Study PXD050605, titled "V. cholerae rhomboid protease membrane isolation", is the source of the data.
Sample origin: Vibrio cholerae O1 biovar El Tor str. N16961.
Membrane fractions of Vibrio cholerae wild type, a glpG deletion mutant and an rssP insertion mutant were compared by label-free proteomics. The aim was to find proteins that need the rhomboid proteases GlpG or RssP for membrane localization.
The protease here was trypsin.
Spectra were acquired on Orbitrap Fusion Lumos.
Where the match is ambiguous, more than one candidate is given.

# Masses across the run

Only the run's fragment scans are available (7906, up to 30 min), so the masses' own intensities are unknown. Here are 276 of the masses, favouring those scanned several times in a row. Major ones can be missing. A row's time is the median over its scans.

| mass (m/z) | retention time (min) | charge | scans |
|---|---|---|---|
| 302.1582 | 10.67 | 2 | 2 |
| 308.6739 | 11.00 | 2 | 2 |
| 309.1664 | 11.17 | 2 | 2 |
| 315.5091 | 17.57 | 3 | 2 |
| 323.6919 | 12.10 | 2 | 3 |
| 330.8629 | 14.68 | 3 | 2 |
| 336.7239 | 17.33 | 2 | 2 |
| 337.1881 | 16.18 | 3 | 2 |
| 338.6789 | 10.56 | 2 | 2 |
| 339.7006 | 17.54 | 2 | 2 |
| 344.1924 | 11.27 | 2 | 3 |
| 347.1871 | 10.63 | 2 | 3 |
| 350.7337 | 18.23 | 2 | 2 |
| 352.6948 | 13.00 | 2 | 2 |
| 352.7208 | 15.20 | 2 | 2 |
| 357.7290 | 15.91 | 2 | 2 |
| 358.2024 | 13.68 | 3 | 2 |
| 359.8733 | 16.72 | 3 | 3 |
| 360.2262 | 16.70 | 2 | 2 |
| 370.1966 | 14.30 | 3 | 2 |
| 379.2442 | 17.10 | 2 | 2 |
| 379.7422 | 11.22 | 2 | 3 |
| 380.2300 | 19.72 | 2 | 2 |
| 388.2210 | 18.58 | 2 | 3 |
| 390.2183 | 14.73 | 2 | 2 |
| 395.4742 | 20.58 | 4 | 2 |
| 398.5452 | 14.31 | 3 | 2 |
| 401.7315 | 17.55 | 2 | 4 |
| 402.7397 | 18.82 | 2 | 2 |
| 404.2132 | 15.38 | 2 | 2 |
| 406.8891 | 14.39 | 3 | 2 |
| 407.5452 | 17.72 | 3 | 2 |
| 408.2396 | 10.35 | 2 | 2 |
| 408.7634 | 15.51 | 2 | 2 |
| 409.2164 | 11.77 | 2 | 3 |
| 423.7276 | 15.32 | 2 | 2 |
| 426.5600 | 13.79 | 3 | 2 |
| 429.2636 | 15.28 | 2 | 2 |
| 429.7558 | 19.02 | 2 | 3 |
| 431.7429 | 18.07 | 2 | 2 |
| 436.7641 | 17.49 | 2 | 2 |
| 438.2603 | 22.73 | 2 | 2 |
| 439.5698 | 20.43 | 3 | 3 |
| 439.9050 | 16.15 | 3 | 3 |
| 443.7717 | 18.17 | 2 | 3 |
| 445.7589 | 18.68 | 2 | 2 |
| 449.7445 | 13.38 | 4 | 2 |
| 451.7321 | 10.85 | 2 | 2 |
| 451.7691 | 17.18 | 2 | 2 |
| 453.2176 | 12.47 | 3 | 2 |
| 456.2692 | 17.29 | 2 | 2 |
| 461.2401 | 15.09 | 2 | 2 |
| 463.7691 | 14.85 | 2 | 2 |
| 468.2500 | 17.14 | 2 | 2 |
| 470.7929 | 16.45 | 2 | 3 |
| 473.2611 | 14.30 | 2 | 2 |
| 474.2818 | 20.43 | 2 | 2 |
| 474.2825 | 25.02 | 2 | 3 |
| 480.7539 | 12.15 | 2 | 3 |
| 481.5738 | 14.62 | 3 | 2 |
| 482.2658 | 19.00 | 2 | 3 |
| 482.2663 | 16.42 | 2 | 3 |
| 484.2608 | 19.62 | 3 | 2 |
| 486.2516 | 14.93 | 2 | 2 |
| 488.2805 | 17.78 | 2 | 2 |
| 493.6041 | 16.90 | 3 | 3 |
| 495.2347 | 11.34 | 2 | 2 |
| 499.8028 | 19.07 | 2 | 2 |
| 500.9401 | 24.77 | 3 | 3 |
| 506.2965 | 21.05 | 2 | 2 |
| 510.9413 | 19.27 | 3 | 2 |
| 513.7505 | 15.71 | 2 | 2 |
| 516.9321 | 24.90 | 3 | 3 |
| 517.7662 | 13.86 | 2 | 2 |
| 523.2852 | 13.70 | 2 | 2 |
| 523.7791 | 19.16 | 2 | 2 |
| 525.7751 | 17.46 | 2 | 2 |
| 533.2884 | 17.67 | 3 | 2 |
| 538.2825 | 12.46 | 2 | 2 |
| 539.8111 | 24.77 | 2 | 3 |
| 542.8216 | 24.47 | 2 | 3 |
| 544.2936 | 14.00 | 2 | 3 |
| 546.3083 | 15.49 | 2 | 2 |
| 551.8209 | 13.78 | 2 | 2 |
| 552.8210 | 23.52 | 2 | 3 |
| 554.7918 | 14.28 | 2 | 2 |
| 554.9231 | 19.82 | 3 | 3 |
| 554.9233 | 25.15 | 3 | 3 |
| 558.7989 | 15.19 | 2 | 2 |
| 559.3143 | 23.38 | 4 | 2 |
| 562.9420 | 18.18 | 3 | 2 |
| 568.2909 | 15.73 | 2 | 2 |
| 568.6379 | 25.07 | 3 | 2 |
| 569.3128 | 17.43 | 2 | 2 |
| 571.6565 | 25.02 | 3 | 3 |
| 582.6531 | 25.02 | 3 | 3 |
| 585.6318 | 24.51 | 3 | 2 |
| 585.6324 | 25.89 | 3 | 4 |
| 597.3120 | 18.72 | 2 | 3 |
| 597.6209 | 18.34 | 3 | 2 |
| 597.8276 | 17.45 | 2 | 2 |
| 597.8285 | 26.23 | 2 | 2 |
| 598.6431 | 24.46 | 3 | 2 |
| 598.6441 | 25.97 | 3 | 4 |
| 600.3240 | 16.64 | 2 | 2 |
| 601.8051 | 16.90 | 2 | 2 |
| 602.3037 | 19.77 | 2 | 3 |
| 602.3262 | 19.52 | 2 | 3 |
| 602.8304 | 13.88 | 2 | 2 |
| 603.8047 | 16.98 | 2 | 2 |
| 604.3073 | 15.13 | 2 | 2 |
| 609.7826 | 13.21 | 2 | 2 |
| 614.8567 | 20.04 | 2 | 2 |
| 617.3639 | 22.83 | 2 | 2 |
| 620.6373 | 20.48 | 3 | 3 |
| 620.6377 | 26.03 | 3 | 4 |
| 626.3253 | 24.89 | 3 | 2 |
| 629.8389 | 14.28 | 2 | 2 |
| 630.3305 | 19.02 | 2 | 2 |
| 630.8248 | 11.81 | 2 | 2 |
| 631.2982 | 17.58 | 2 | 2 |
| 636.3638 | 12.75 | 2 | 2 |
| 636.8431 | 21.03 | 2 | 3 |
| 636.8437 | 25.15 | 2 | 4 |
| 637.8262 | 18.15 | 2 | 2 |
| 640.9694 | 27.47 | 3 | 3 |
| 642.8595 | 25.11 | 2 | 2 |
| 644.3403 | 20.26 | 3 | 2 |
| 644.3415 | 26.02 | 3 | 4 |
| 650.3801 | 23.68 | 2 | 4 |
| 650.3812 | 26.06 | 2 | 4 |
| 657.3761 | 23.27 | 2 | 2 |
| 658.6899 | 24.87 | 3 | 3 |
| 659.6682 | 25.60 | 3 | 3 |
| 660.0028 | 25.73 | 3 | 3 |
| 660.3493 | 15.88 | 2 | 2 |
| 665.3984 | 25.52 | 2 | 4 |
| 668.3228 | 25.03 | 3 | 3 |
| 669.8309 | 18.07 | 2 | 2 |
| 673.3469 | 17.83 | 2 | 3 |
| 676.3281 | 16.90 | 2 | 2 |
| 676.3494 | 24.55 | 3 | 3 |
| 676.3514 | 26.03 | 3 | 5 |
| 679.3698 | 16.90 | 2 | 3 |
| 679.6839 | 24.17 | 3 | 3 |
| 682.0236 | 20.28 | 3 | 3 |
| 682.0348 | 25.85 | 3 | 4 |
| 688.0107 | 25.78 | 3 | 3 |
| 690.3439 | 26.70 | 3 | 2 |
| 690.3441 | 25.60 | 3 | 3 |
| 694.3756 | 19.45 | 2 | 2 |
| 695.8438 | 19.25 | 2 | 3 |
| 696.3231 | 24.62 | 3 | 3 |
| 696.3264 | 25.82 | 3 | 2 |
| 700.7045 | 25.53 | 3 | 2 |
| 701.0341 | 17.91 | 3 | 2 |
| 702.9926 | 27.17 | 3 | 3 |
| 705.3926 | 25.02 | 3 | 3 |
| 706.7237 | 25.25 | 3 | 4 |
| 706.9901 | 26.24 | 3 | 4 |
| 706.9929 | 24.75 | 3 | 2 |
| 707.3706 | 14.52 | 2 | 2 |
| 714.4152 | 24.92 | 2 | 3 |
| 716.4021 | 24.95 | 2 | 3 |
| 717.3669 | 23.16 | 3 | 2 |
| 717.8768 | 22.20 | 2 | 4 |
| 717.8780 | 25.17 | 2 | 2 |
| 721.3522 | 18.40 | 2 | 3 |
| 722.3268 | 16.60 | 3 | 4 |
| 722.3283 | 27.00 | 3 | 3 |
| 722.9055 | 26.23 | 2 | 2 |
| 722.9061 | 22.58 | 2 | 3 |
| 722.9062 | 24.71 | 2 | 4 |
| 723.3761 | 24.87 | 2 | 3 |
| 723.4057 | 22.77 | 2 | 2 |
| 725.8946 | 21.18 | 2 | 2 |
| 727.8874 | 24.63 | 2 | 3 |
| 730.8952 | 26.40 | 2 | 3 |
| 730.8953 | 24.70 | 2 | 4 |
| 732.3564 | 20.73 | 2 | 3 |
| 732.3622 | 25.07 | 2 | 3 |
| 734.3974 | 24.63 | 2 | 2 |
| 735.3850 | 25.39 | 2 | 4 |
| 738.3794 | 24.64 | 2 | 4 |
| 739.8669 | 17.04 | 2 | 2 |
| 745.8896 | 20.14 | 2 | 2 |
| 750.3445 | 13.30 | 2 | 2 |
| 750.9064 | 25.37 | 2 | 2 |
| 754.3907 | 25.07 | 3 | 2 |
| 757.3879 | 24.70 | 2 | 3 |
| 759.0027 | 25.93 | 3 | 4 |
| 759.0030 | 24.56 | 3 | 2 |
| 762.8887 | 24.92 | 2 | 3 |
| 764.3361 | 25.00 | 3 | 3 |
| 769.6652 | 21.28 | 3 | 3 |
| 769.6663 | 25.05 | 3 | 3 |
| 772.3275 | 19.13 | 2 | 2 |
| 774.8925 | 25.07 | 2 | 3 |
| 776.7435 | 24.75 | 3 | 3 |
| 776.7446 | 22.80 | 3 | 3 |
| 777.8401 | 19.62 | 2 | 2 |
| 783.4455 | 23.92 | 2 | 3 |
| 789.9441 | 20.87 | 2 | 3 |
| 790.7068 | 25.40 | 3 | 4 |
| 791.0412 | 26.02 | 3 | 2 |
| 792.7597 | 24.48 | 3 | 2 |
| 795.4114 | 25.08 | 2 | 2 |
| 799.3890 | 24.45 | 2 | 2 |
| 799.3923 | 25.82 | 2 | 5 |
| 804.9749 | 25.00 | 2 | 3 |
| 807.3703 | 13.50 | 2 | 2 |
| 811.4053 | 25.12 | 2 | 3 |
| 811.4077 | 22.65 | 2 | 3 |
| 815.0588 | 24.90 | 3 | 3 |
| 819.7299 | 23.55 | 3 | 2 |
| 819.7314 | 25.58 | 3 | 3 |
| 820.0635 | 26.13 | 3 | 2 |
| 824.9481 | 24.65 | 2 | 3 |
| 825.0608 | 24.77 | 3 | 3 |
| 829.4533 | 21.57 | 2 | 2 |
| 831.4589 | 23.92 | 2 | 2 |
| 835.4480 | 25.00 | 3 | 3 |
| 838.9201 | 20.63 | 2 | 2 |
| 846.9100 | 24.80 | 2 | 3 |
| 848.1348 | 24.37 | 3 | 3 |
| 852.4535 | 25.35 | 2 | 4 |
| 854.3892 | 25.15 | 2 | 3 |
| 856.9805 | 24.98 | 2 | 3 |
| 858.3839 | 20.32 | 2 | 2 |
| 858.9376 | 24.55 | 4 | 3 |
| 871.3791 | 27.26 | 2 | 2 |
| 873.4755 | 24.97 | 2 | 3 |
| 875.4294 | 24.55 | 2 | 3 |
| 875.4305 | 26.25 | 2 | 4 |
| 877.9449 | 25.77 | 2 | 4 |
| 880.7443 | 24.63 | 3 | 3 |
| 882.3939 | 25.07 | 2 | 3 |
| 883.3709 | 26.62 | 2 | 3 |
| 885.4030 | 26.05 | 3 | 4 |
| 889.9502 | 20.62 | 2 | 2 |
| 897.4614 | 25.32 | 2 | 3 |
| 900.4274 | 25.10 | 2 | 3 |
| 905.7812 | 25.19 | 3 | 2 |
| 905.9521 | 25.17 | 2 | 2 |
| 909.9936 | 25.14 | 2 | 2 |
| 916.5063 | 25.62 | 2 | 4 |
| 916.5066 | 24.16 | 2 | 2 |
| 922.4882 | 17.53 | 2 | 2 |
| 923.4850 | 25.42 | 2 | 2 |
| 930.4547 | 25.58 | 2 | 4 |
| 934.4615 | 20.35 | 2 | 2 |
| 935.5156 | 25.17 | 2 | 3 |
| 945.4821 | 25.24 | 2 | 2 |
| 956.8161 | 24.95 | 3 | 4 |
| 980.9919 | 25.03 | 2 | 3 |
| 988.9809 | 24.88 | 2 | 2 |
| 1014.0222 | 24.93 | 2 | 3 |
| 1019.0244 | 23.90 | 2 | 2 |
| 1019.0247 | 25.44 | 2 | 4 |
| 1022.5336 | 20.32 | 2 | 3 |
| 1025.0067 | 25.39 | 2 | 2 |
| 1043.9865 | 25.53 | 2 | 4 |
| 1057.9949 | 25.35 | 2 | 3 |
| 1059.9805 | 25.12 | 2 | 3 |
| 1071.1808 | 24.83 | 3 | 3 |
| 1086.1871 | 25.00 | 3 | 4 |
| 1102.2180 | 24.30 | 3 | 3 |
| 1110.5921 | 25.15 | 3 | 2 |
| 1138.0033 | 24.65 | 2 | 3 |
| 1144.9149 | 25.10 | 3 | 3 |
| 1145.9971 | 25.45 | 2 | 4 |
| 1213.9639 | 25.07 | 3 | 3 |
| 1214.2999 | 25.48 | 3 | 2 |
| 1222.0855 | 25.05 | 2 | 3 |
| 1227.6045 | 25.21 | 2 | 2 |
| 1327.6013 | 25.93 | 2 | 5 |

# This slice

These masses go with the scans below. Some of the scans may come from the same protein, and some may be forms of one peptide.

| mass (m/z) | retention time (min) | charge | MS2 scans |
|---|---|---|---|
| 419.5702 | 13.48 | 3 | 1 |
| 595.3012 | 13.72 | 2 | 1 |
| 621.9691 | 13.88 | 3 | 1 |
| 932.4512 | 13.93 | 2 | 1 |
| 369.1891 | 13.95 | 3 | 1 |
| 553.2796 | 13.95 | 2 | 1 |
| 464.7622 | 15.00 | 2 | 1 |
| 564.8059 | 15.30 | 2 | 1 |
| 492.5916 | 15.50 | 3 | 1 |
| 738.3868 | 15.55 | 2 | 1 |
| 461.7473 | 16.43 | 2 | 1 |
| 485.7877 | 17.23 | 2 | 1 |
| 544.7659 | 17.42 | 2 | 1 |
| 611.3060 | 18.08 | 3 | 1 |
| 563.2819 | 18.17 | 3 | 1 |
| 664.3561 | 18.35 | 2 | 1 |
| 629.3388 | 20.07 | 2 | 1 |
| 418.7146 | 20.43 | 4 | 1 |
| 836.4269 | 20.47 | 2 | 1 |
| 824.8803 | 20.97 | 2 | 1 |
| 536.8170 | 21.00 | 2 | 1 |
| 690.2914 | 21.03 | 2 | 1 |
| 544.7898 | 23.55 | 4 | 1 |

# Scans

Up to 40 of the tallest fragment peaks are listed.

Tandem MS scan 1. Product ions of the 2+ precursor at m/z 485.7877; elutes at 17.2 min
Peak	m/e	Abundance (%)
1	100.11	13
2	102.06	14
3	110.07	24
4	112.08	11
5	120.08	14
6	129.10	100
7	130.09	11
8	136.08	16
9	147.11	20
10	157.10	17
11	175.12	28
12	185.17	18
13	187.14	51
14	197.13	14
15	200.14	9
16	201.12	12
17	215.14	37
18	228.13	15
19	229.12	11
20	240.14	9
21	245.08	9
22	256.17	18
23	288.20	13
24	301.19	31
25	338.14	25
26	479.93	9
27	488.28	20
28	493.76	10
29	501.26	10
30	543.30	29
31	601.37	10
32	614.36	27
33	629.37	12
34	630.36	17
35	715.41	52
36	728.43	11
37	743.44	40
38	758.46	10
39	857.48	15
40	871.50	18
Annotation: y1 = 175.12 | a2 = 200.14 | b2 = 228.13 | y6 = 630.36 | y7 = 743.44 | y8 = 871.50
Proposed sequence: VQLAVDAVR
Confidence in the match: secure, 99%
Also possible: n/a
Protein: DUF4476 domain-containing protein (ERS013201_03334, A0A655ZJD0)
Likely interfering peptide: GVTLVEEVKAEPGK/3 at m/z 485.94, with y1 = 147.11 | b2 = 157.10 | y3 = 301.19 | y6 = 629.37 | y7 = 728.43 | y8 = 857.48

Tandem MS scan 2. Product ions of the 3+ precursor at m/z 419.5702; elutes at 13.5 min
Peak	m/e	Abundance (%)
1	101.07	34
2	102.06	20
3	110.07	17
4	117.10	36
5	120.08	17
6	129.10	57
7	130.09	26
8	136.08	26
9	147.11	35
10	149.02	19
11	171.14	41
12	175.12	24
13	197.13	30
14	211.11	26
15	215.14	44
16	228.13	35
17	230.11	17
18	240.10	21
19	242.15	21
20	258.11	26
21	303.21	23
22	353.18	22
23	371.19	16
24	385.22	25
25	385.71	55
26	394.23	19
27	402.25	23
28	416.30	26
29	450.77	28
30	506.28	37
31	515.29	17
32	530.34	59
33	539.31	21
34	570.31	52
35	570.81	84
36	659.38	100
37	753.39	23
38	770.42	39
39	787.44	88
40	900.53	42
Annotation: imm(Q) = 101.07 | imm(E) = 102.06 | y1-H2O = 129.10 | y1-NH3 = 130.09 | y1 = 147.11 | b2-NH3 = 211.11 | b2 = 228.13 | int QE-CO = 230.11 | int QE-H2O = 240.10 | int LQ = 242.15 | int QE = 258.11 | y2 = 303.21 | int QEL-H2O = 353.18 | int QEL = 371.19 | y6-H2O^2 = 385.22 | y6-NH3^2 = 385.71 | y6^2 = 394.23 | y3 = 416.30 | y7^2 = 450.77 | y8-H2O^2 = 506.28 | y8^2 = 515.29 | y4 = 530.34 | y9-H2O^2 = 570.31 | y9-NH3^2 = 570.81 | y5 = 659.38 | y6-NH3 = 770.42 | y6 = 787.44 | y7 = 900.53
Proposed sequence: VQELQENLRK
Confidence in the match: secure, 99%
Also possible: n/a
Protein: Sec-independent protein translocase protein TatB (tatB, P57063)

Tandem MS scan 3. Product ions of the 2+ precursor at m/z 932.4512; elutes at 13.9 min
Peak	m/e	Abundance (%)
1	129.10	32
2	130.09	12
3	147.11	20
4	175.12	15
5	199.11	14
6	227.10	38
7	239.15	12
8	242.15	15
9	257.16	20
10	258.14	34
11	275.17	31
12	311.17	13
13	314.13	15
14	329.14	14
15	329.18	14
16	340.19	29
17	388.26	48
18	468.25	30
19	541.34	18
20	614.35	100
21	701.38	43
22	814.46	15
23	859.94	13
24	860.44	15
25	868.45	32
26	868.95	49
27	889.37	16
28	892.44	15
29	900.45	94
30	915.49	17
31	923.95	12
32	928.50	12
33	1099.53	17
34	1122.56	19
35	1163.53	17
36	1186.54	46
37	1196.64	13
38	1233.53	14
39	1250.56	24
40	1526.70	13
Annotation: y1-H2O = 129.10 | y1-NH3 = 130.09 | y1 = 147.11 | int PE-CO = 199.11 | int PE = 227.10 | int LQ = 242.15 | y2-H2O = 257.16 | y2-NH3 = 258.14 | y2 = 275.17 | b3-H2O = 311.17 | int SPE = 314.13 | int AEQ = 329.14 | b3 = 329.18 | int PEL = 340.19 | y3 = 388.26 | int PELQ = 468.25 | y5 = 614.35 | y6 = 701.38 | y7 = 814.46 | prec-CH4SO^2 = 900.45 | prec-NH3^2 = 923.95 | y8 = 928.50 | b10-CH4SO = 1099.53 | b10 = 1163.53 | y11-CH4SO = 1196.64 | b11-NH3 = 1233.53 | b11 = 1250.56
Proposed sequence: KAEQM(+15.99)GM(+15.99)QNLSPELQK
Confidence in the match: secure, 99%
Also possible: n/a
Protein: Sec-independent protein translocase protein TatB (tatB, P57063)

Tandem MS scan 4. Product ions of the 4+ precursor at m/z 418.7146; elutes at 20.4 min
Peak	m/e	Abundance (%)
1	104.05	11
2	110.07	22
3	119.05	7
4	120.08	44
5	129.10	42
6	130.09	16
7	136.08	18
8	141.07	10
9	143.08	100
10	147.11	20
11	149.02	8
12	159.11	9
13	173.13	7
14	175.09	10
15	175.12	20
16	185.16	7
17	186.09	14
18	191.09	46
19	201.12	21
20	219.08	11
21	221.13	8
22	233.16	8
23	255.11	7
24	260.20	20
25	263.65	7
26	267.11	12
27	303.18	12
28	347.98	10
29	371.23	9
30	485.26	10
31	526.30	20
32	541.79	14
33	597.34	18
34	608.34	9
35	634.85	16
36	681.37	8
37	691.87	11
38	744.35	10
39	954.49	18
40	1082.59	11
Annotation: imm(M) = 104.05 | imm(H) = 110.07 | y1-H2O = 129.10 | y1-NH3 = 130.09 | y1 = 147.11 | int AN = 186.09 | a2 = 191.09 | b2 = 219.08 | y2 = 260.20 | y4^2 = 263.65 | int HE = 267.11 | y3-H2O = 371.23 | y13^3 = 485.26 | y4 = 526.30 | y9^2 = 541.79 | y5 = 597.34 | y11^2 = 634.85 | y12^2 = 691.87 | y8 = 954.49 | y9 = 1082.59
Proposed sequence: SMANSVKDELAHELK
Confidence in the match: secure, 99%
Also possible: n/a
Protein: Sec-independent protein translocase protein TatB (tatB, P57063)

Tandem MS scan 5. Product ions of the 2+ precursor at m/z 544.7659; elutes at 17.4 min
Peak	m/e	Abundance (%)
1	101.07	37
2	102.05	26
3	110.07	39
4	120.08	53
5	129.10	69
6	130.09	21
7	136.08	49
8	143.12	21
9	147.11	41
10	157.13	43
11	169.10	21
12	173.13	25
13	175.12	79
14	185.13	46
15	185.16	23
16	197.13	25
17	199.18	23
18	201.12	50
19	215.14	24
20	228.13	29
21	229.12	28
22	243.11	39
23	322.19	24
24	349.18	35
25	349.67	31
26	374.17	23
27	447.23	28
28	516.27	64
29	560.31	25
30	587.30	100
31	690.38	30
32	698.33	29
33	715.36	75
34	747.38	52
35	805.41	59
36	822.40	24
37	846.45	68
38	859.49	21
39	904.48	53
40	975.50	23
Annotation: imm(Q) = 101.07 | imm(H) = 110.07 | imm(F) = 120.08 | imm(Y) = 136.08 | y1 = 175.12 | y2 = 322.19 | y6-NH3^2 = 349.67 | b3 = 374.17 | y4 = 516.27 | y5 = 587.30 | y6-NH3 = 698.33 | y6 = 715.36
Proposed sequence: (-17.03)-QYVQAGHFR
Confidence in the match: secure, 99%
Also possible: n/a
Protein: Sigma-54 dependent response regulator (VC_2135, Q9KQ67)

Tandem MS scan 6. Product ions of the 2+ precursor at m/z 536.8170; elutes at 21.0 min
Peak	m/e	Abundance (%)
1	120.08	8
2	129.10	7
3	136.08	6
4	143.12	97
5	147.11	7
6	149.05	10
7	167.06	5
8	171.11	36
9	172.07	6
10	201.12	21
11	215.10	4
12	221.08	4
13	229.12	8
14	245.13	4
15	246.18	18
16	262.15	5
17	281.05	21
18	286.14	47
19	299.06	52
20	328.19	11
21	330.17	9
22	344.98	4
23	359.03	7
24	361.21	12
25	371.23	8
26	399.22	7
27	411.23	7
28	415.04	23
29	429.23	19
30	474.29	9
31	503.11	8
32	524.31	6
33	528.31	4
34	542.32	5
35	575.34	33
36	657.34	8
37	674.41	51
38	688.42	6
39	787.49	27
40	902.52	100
Annotation: y1-H2O = 129.10 | a2 = 143.12 | y1 = 147.11 | b2 = 171.11 | int VT = 201.12 | int VD = 215.10 | int DI = 229.12 | y2 = 246.18 | b3 = 286.14 | int VDI = 328.19 | int TLD = 330.17 | y3 = 361.21 | a4 = 371.23 | b4 = 399.22 | int DIVT = 429.23 | y4 = 474.29 | prec-NH3^2 = 528.31 | y5 = 575.34 | y6 = 674.41 | y7 = 787.49 | y8 = 902.52
Proposed sequence: AVDIVTLDVK
Confidence in the match: secure, 99%
Also possible: n/a
Protein: Ribosomal silencing factor RsfS (rsfS, Q9KTF0)

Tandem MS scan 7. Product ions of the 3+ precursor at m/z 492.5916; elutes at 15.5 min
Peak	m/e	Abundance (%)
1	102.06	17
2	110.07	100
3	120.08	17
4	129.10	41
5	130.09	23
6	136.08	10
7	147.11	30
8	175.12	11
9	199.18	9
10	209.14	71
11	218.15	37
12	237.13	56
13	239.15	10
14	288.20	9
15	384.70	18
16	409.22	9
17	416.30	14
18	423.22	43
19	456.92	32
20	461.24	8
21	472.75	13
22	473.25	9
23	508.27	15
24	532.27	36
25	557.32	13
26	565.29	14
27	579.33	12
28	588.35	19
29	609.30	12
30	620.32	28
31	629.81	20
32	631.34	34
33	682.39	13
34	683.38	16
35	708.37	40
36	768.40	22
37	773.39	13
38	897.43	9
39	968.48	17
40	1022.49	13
Annotation: imm(E) = 102.06 | imm(H) = 110.07 | y1-H2O = 129.10 | y1-NH3 = 130.09 | y1 = 147.11 | a2 = 209.14 | y2 = 218.15 | b2 = 237.13 | y7^2 = 384.70 | b8^2 = 423.22 | y4 = 461.24 | b9^2 = 472.75 | b10^2 = 508.27 | y5 = 532.27 | b11^2 = 565.29 | b6 = 579.33 | y12^2 = 620.32 | b12^2 = 629.81 | y6 = 631.34 | b7 = 708.37 | y7 = 768.40 | y9 = 968.48
Proposed sequence: HVASIAEHVANEAK
Confidence in the match: secure, 99%
Also possible: n/a
Protein: Ribosomal silencing factor RsfS (rsfS, Q9KTF0)

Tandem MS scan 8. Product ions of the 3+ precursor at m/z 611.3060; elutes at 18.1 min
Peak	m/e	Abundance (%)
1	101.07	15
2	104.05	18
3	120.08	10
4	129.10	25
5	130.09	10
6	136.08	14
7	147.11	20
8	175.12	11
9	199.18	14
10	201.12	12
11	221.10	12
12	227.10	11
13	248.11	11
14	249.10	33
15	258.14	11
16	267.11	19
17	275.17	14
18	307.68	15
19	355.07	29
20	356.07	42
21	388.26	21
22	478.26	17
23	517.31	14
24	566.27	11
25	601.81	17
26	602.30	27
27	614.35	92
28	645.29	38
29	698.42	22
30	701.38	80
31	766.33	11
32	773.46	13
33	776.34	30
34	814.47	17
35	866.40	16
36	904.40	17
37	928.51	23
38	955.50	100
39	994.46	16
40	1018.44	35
Relative to scan 3, the neutral mass is about 31.99 Da lighter. Shared peaks include that scan's y1, y2, y3, y5, y6, y7 and y8.
Annotation: imm(Q) = 101.07 | imm(M) = 104.05 | y1-H2O = 129.10 | y1-NH3 = 130.09 | y1 = 147.11 | int LS = 201.12 | int PE = 227.10 | y2-NH3 = 258.14 | y2 = 275.17 | y5^2 = 307.68 | y3 = 388.26 | b10^2 = 566.27 | y5 = 614.35 | y6 = 701.38 | b7 = 776.34 | y7 = 814.47 | b8 = 904.40 | y8 = 928.51 | b9 = 1018.44
Proposed sequence: KAEQMGMQNLSPELQK
Confidence in the match: secure, 99%
Also possible: n/a
Protein: Sec-independent protein translocase protein TatB (tatB, P57063)

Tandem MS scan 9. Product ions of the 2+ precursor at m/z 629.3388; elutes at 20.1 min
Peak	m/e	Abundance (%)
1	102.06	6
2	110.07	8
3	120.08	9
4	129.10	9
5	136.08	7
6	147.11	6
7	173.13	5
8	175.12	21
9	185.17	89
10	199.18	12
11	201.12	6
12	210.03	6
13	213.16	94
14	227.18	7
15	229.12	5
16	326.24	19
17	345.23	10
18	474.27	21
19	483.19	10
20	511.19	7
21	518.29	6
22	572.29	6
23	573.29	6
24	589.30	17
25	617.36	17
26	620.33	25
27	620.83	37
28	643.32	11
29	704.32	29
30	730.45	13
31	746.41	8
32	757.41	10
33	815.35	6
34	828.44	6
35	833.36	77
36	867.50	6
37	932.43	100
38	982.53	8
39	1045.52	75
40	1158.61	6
Annotation: imm(E) = 102.06 | y1 = 175.12 | a2 = 185.17 | int LI-CO = 199.18 | int VE-CO = 201.12 | b2 = 213.16 | int LI = 227.18 | int VE = 229.12 | b3 = 326.24 | y3 = 345.23 | y4 = 474.27 | y5 = 589.30 | prec-H2O^2 = 620.33 | prec-NH3^2 = 620.83 | y6 = 704.32 | y7-H2O = 815.35 | y7 = 833.36 | y8 = 932.43 | y9 = 1045.52 | y10 = 1158.61
Proposed sequence: VLIVEDDEGLR
Confidence in the match: secure, 99%
Also possible: n/a
Protein: Sigma-54 dependent response regulator (VC_2135, Q9KQ67)

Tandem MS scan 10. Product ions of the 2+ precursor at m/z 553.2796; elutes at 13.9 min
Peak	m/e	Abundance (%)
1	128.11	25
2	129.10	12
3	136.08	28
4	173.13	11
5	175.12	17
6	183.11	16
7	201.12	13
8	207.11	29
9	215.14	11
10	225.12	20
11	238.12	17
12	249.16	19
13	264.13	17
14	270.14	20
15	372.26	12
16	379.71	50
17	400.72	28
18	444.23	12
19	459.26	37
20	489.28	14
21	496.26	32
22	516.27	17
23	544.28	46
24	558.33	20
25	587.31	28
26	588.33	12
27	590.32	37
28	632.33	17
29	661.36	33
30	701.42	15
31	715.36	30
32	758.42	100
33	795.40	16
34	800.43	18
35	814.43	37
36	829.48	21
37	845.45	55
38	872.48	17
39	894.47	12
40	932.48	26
Compared with scan 5, the neutral mass is about 17.03 Da heavier. Shared peaks include scan 5's y1, y4, y5 and y6.
Annotation: imm(Y) = 136.08 | y1 = 175.12 | a2 = 264.13 | y4 = 516.27 | prec-H2O^2 = 544.28 | y5 = 587.31 | y6 = 715.36 | y7 = 814.43
Proposed sequence: QYVQAGHFR
Confidence in the match: secure, 99%
Also possible: n/a
Protein: Sigma-54 dependent response regulator (VC_2135, Q9KQ67)

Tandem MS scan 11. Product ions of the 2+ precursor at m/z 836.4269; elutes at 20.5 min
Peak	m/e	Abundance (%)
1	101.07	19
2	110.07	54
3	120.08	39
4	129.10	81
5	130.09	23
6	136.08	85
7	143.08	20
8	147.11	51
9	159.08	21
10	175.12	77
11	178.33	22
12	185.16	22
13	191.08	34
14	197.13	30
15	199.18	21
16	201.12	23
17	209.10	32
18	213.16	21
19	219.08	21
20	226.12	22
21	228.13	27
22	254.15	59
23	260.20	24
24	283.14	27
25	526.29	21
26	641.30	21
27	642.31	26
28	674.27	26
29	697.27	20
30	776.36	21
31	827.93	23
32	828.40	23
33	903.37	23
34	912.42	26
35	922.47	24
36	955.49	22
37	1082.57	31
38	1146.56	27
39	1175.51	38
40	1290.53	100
The same neutral mass as scan 4, at another charge and at about the same time. The peaks in common include that scan's b2, y1, y2, y4 and y9.
Annotation: imm(H) = 110.07 | y1-H2O = 129.10 | y1-NH3 = 130.09 | y1 = 147.11 | a2 = 191.08 | b2 = 219.08 | y2 = 260.20 | y4 = 526.29 | b12^2 = 642.31 | y9 = 1082.57 | b11 = 1146.56
Proposed sequence: SMANSVKDELAHELK
Confidence in the match: probable, 90%
Also possible: n/a
Protein: Sec-independent protein translocase protein TatB (tatB, P57063)

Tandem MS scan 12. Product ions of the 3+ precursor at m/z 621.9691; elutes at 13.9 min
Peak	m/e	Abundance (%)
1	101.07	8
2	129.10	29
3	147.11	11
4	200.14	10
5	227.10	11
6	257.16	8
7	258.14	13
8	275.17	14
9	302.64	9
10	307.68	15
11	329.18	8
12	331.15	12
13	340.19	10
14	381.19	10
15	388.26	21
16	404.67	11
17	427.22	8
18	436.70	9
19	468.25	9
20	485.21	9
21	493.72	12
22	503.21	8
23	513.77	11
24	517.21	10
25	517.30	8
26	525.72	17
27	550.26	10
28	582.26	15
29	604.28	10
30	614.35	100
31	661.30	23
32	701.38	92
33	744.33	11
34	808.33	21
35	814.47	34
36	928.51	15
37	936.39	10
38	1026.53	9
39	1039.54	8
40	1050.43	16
Same neutral mass as scan 3, at another charge and at about the same time. Recurring here: scan 3's b3, y1, y2, y3, y5, y6, y7 and y8.
Annotation: imm(Q) = 101.07 | y1-H2O = 129.10 | y1 = 147.11 | b2 = 200.14 | int PE = 227.10 | y2-H2O = 257.16 | y2-NH3 = 258.14 | y2 = 275.17 | b5^2 = 302.64 | y5^2 = 307.68 | b3 = 329.18 | b6^2 = 331.15 | int PEL = 340.19 | y3 = 388.26 | b7^2 = 404.67 | int LSPE = 427.22 | b9-NH3^2 = 517.21 | y4 = 517.30 | b9^2 = 525.72 | b10^2 = 582.26 | b5 = 604.28 | y5 = 614.35 | b6 = 661.30 | y6 = 701.38 | b7-CH4SO = 744.33 | b7 = 808.33 | y7 = 814.47 | y8 = 928.51 | b8 = 936.39 | y9-NH3 = 1039.54 | b9 = 1050.43
Proposed sequence: KAEQM(+15.99)GM(+15.99)QNLSPELQK
Confidence in the match: secure, 99%
Also possible: n/a
Protein: Sec-independent protein translocase protein TatB (tatB, P57063)

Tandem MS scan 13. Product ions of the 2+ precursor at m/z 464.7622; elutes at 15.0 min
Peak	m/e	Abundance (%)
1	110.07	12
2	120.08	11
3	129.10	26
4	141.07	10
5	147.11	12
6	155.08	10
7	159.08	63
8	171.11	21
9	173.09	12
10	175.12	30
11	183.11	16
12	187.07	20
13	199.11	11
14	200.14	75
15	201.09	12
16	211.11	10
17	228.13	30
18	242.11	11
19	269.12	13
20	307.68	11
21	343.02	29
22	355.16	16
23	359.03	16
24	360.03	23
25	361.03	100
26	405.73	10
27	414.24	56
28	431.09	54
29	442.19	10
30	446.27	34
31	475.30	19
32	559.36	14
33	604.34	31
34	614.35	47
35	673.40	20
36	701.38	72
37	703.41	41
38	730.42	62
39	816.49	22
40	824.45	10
Annotation: a2 = 171.11 | y1 = 175.12 | b2 = 199.11 | a3 = 228.13 | int PGN = 269.12 | y8-NH3^2 = 405.73 | y8^2 = 414.24 | y4 = 446.27 | y5 = 559.36 | y6 = 673.40 | y7 = 730.42
Proposed sequence: TPGNISAIR
Confidence in the match: probable, 90%
Also possible: n/a
Protein: Cell shape-determining protein MreB (mreB, H9L4S9)

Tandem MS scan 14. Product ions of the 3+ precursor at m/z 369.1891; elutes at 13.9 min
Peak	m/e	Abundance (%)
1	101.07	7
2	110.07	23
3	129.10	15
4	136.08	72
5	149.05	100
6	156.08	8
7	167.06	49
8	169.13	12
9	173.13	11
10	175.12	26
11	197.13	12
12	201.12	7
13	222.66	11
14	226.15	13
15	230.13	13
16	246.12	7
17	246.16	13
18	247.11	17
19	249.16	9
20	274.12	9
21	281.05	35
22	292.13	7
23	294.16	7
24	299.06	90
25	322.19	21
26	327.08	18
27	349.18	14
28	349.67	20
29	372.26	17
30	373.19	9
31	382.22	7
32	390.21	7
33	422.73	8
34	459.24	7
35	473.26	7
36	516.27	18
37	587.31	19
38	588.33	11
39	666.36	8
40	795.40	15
Same neutral mass as scan 10, at another charge and at about the same time. The peaks in common include scan 10's y1, y4 and y5.
Annotation: a1 = 101.07 | imm(H) = 110.07 | imm(Y) = 136.08 | y1 = 175.12 | y3^2 = 230.13 | b2-H2O = 274.12 | b2 = 292.13 | y5^2 = 294.16 | y2 = 322.19 | y6-NH3^2 = 349.67 | b3-H2O = 373.19 | y3 = 459.24 | y4 = 516.27 | y5 = 587.31
Proposed sequence: QYVQAGHFR
Confidence in the match: secure, 99%
Also possible: n/a
Protein: Sigma-54 dependent response regulator (VC_2135, Q9KQ67)

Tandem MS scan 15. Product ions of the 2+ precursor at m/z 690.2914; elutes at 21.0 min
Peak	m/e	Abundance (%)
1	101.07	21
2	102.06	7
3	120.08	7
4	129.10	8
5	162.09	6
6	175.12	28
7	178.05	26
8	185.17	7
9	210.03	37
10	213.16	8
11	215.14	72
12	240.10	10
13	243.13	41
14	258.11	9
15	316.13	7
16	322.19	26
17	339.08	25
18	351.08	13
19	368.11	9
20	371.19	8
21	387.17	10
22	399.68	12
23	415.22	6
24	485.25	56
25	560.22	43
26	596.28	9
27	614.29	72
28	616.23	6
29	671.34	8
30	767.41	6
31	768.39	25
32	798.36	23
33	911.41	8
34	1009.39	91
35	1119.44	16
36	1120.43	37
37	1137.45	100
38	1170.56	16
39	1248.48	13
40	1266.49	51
Annotation: none made
Proposed sequence: unknown

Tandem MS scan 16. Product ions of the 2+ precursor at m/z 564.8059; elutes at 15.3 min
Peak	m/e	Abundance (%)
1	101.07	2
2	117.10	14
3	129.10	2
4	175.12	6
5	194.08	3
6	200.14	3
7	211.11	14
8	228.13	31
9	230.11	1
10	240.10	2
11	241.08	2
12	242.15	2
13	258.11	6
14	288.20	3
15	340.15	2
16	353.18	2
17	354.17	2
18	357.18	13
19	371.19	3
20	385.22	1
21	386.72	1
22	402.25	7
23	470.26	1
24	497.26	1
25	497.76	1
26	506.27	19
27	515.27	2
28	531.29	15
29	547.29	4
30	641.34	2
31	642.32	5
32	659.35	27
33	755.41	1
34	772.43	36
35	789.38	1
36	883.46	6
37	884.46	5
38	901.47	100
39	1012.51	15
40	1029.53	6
Relative to scan 2, the neutral mass is about 128.09 Da lighter. Shared peaks include scan 2's b2. Shifted by that mass: scan 2's y2 to 175.12 (y1 here), y3 to 288.20 (y2 here), y4 to 402.25 (y3 here), y5 to 531.29 (y4 here), y6 to 659.35 (y5 here).
Annotation: imm(Q) = 101.07 | y1 = 175.12 | a2 = 200.14 | b2-NH3 = 211.11 | b2 = 228.13 | int QE-CO = 230.11 | int QE-H2O = 240.10 | int LQ = 242.15 | int QE = 258.11 | y2 = 288.20 | b3-NH3 = 340.15 | int QEL-H2O = 353.18 | b3 = 357.18 | int QEL = 371.19 | y3-NH3 = 385.22 | y6^2 = 386.72 | y3 = 402.25 | b4 = 470.26 | y8-H2O^2 = 506.27 | y8^2 = 515.27 | y4 = 531.29 | y5-H2O = 641.34 | y5-NH3 = 642.32 | y5 = 659.35 | y6-NH3 = 755.41 | y6 = 772.43 | y7-H2O = 883.46 | y7 = 901.47 | y8-NH3 = 1012.51 | y8 = 1029.53
Proposed sequence: VQELQENLR
Confidence in the match: secure, 99%
Also possible: n/a
Protein: Sec-independent protein translocase protein TatB (tatB, P57063)

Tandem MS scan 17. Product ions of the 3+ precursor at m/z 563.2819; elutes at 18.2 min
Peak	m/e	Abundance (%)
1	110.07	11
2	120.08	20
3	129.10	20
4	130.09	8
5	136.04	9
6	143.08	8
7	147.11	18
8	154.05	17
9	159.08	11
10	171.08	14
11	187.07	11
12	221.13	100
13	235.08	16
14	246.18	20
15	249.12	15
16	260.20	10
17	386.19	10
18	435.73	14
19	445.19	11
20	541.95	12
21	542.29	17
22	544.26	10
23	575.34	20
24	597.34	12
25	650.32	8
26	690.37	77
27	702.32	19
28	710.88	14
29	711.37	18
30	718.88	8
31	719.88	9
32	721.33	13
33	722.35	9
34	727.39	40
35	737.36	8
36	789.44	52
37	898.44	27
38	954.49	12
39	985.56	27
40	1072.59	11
Relative to scan 4, this peptide measures about 15.99 Da heavier. The peaks in common include that scan's y1, y2, y5 and y8. Moved by the same mass: scan 4's b2 to 235.08.
Annotation: imm(H) = 110.07 | y1-H2O = 129.10 | y1-NH3 = 130.09 | y1 = 147.11 | b2-CH4SO = 171.08 | b2 = 235.08 | y2 = 260.20 | prec-CH4SO^3 = 541.95 | prec-CH4SO^3+i = 542.29 | y5 = 597.34 | y13-NH3^2 = 718.88 | y13^2 = 727.39 | y8 = 954.49
Proposed sequence: SM(+15.99)ANSVKDELAHELK
Confidence in the match: probable, 90%
Also possible: n/a
Protein: Sec-independent protein translocase protein TatB (tatB, P57063)
Likely interfering peptide: TFQTHSPVVDSIEVK/3 at m/z 562.96, with y2 = 246.18 | b2 = 249.12 | y5 = 575.34 | y6 = 690.37 | b6 = 702.32 | y7 = 789.44 | b8 = 898.44 | y9 = 985.56 | y10 = 1072.59

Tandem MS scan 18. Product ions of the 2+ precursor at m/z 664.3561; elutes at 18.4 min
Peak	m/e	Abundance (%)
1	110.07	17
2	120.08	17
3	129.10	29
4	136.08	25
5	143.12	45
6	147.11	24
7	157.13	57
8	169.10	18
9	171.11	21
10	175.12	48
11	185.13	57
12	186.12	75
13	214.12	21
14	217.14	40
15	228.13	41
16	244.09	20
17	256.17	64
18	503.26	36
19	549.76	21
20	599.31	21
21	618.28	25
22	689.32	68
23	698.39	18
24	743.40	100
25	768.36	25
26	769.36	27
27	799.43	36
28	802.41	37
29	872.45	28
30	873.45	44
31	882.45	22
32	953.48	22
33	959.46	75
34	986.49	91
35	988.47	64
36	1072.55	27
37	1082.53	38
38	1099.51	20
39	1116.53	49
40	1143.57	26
Annotation: imm(H) = 110.07 | y1-H2O = 129.10 | y1 = 147.11 | a2 = 157.13 | b2 = 185.13 | b3 = 256.17 | y5 = 599.31 | y6 = 698.39 | y7 = 799.43 | y8 = 959.46 | y9 = 1072.55 | y10 = 1143.57
Proposed sequence: ALAIC(+57.02)TVSDHIK
Confidence in the match: secure, 99%
Also possible: n/a
Protein: Purine nucleoside phosphorylase DeoD-type 1 (deoD1, Q9KPM0)
Likely interfering peptide: NVQDAIADAEQR/2 at m/z 665.32, with y1 = 175.12 | b2 = 214.12 | y4 = 503.26 | y5 = 618.28 | y6 = 689.32 | y7 = 802.41 | y8 = 873.45 | y9 = 988.47 | y10 = 1116.53

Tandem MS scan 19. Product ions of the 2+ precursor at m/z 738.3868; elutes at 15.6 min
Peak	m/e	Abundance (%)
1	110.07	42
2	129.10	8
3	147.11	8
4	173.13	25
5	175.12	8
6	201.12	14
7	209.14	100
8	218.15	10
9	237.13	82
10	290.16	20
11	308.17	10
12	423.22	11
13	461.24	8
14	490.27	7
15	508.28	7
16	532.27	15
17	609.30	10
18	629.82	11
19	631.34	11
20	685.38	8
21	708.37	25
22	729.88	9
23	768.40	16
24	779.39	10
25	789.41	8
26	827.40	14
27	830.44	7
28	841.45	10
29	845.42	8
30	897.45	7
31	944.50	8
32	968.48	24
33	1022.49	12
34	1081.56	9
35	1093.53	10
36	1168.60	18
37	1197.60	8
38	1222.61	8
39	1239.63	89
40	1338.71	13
The same neutral mass as scan 7, at another charge and at about the same time. Shared peaks include scan 7's b12^2, y1, y2, y4, y5, y6, y7 and y9.
Annotation: imm(H) = 110.07 | y1-H2O = 129.10 | y1 = 147.11 | y2-NH3 = 201.12 | a2 = 209.14 | y2 = 218.15 | b2 = 237.13 | b3-H2O = 290.16 | b3 = 308.17 | b8^2 = 423.22 | y4 = 461.24 | b5-H2O = 490.27 | b5 = 508.28 | y5 = 532.27 | b12^2 = 629.82 | y6 = 631.34 | b7 = 708.37 | y7 = 768.40 | b8 = 845.42 | y8 = 897.45 | b9 = 944.50 | y9 = 968.48 | y10 = 1081.56 | y11 = 1168.60 | y12-NH3 = 1222.61 | y12 = 1239.63 | y13 = 1338.71
Proposed sequence: HVASIAEHVANEAK
Confidence in the match: secure, 99%
Also possible: n/a
Protein: Ribosomal silencing factor RsfS (rsfS, Q9KTF0)

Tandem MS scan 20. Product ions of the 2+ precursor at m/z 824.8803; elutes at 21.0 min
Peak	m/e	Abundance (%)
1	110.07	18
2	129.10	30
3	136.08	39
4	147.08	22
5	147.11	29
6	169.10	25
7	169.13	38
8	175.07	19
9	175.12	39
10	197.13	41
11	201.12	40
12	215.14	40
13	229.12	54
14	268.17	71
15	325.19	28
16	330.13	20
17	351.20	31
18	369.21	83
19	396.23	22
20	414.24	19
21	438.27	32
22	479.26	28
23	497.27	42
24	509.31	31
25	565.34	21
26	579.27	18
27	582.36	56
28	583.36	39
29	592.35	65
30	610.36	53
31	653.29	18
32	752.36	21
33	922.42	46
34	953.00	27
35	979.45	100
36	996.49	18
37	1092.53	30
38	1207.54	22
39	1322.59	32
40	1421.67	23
Annotation: y1-H2O = 129.10 | imm(Y) = 136.08 | a2 = 147.08 | y1 = 147.11 | b2 = 175.07 | b6 = 653.29 | y7 = 752.36 | y9-NH3 = 979.45 | y9 = 996.49
Proposed sequence: SSVTDYMIVC(+57.02)TGTSK
Confidence in the match: probable, 90%
Also possible: n/a
Protein: Ribosomal silencing factor RsfS (rsfS, Q9KTF0)

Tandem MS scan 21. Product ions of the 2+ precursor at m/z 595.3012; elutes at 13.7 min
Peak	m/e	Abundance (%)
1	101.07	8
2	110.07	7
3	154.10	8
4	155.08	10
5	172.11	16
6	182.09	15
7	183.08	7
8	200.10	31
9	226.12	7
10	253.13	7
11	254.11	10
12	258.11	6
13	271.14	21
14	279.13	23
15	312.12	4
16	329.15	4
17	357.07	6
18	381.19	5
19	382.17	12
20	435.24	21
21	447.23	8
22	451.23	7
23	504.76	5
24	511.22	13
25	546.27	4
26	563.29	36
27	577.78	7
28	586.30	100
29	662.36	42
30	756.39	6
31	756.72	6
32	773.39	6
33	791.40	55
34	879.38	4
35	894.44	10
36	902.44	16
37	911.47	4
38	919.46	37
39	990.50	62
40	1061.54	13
Annotation: a1 = 101.07 | a2 = 172.11 | b2-H2O = 182.09 | b2-NH3 = 183.08 | b2 = 200.10 | b3-H2O = 253.13 | b3-NH3 = 254.11 | int QE = 258.11 | b3 = 271.14 | y2 = 279.13 | int AQE = 329.15 | b4-H2O = 381.19 | b4-NH3 = 382.17 | y3 = 435.24 | b8-H2O^2 = 447.23 | y7-H2O^2 = 451.23 | b9^2 = 504.76 | b5-NH3 = 511.22 | y4-NH3 = 546.27 | y4 = 563.29 | prec-H2O^2 = 586.30 | y5 = 662.36 | y6-H2O = 773.39 | y6 = 791.40 | b8-NH3 = 894.44 | y7-NH3 = 902.44 | b8 = 911.47 | y7 = 919.46 | y8 = 990.50 | y9 = 1061.54
Proposed sequence: QAAQEVQRPY
Confidence in the match: secure, 99%
Also possible: n/a
Protein: Sec-independent protein translocase protein TatB (tatB, P57063)

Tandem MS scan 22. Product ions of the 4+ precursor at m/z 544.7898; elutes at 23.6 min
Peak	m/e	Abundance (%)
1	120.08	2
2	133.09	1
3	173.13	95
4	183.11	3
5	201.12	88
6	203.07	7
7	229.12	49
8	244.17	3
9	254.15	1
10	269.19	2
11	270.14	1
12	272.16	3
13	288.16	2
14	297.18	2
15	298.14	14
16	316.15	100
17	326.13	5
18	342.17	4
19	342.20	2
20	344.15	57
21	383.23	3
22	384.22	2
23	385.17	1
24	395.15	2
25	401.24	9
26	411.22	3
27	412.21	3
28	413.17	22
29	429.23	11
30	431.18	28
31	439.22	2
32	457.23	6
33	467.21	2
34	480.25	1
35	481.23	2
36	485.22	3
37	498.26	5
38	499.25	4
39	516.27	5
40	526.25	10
Annotation: none made
Proposed sequence: unassigned

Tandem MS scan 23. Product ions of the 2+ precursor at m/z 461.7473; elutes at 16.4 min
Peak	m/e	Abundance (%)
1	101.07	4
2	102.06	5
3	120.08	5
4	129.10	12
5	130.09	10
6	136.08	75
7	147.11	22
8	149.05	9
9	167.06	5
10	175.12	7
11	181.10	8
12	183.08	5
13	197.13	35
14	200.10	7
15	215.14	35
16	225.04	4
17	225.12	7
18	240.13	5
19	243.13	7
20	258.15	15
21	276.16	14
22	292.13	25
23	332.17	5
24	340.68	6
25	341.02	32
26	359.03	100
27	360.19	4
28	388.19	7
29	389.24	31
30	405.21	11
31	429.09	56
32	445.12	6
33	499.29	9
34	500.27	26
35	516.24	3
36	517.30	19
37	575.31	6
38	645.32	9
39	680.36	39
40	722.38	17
Annotation: imm(Q) = 101.07 | a1 = 102.06 | y1-H2O = 129.10 | y1-NH3 = 130.09 | imm(Y) = 136.08 | y1 = 147.11 | a2 = 215.14 | b2-H2O = 225.12 | b2 = 243.13 | y2-H2O = 258.15 | y2 = 276.16 | int YQ = 292.13 | y5-NH3^2 = 332.17 | y5^2 = 340.68 | b3-H2O = 388.19 | y3 = 389.24 | int LYQ = 405.21 | y4-H2O = 499.29 | y4-NH3 = 500.27 | b4-H2O = 516.24 | y4 = 517.30 | y5 = 680.36
Proposed sequence: ELYQLEK
Confidence in the match: probable, 90%
Also possible: n/a
Protein: Ribosomal silencing factor RsfS (rsfS, Q9KTF0)

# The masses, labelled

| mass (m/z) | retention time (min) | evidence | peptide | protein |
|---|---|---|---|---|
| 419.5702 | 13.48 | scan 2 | VQELQENLRK | tatB |
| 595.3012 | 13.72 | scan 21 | QAAQEVQRPY | tatB |
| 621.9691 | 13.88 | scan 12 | KAEQM(+15.99)GM(+15.99)QNLSPELQK | tatB |
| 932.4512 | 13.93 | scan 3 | KAEQM(+15.99)GM(+15.99)QNLSPELQK | tatB |
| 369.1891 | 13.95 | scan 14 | QYVQAGHFR | Sigma-54 dependent response regulator (Q9KQ67) |
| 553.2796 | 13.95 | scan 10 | QYVQAGHFR | Sigma-54 dependent response regulator (Q9KQ67) |
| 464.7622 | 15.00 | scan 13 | TPGNISAIR | mreB |
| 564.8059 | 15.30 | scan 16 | VQELQENLR | tatB |
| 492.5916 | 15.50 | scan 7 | HVASIAEHVANEAK | rsfS |
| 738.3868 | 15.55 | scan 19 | HVASIAEHVANEAK | rsfS |
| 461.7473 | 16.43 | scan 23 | ELYQLEK | rsfS |
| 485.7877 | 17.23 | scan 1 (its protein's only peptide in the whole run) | VQLAVDAVR | DUF4476 domain-containing protein (A0A655ZJD0) (rests on one peptide) |
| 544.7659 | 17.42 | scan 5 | (-17.03)-QYVQAGHFR | Sigma-54 dependent response regulator (Q9KQ67) |
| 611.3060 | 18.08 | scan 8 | KAEQMGMQNLSPELQK | tatB |
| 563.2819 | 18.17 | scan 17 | SM(+15.99)ANSVKDELAHELK | tatB |
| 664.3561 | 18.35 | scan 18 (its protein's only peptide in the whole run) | ALAIC(+57.02)TVSDHIK | deoD1 (rests on one peptide) |
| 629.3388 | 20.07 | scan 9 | VLIVEDDEGLR | Sigma-54 dependent response regulator (Q9KQ67) |
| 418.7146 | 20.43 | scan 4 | SMANSVKDELAHELK | tatB |
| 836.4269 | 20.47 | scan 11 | SMANSVKDELAHELK | tatB |
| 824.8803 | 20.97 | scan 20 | SSVTDYMIVC(+57.02)TGTSK | rsfS |
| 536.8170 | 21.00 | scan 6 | AVDIVTLDVK | rsfS |
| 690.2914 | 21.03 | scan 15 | unlabelled | - |
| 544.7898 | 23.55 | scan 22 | unlabelled | - |

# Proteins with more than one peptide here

- Scans 2, 3, 4, 8, 11, 12, 16, 17 and 21: 5 peptides of Sec-independent protein translocase protein TatB (tatB, P57063). These scans cover residues 41-80 and 87-96 of its 133 residues.
- Scans 5, 9, 10 and 14: 2 peptides of Sigma-54 dependent response regulator (VC_2135, Q9KQ67). These scans cover residues 8-18 and 277-285 of its 479 residues.
- Scans 6, 7, 19, 20 and 23: 4 peptides of Ribosomal silencing factor RsfS (rsfS, Q9KTF0). These scans cover residues 19-28, 31-45, 47-60 and 96-102 of its 105 residues.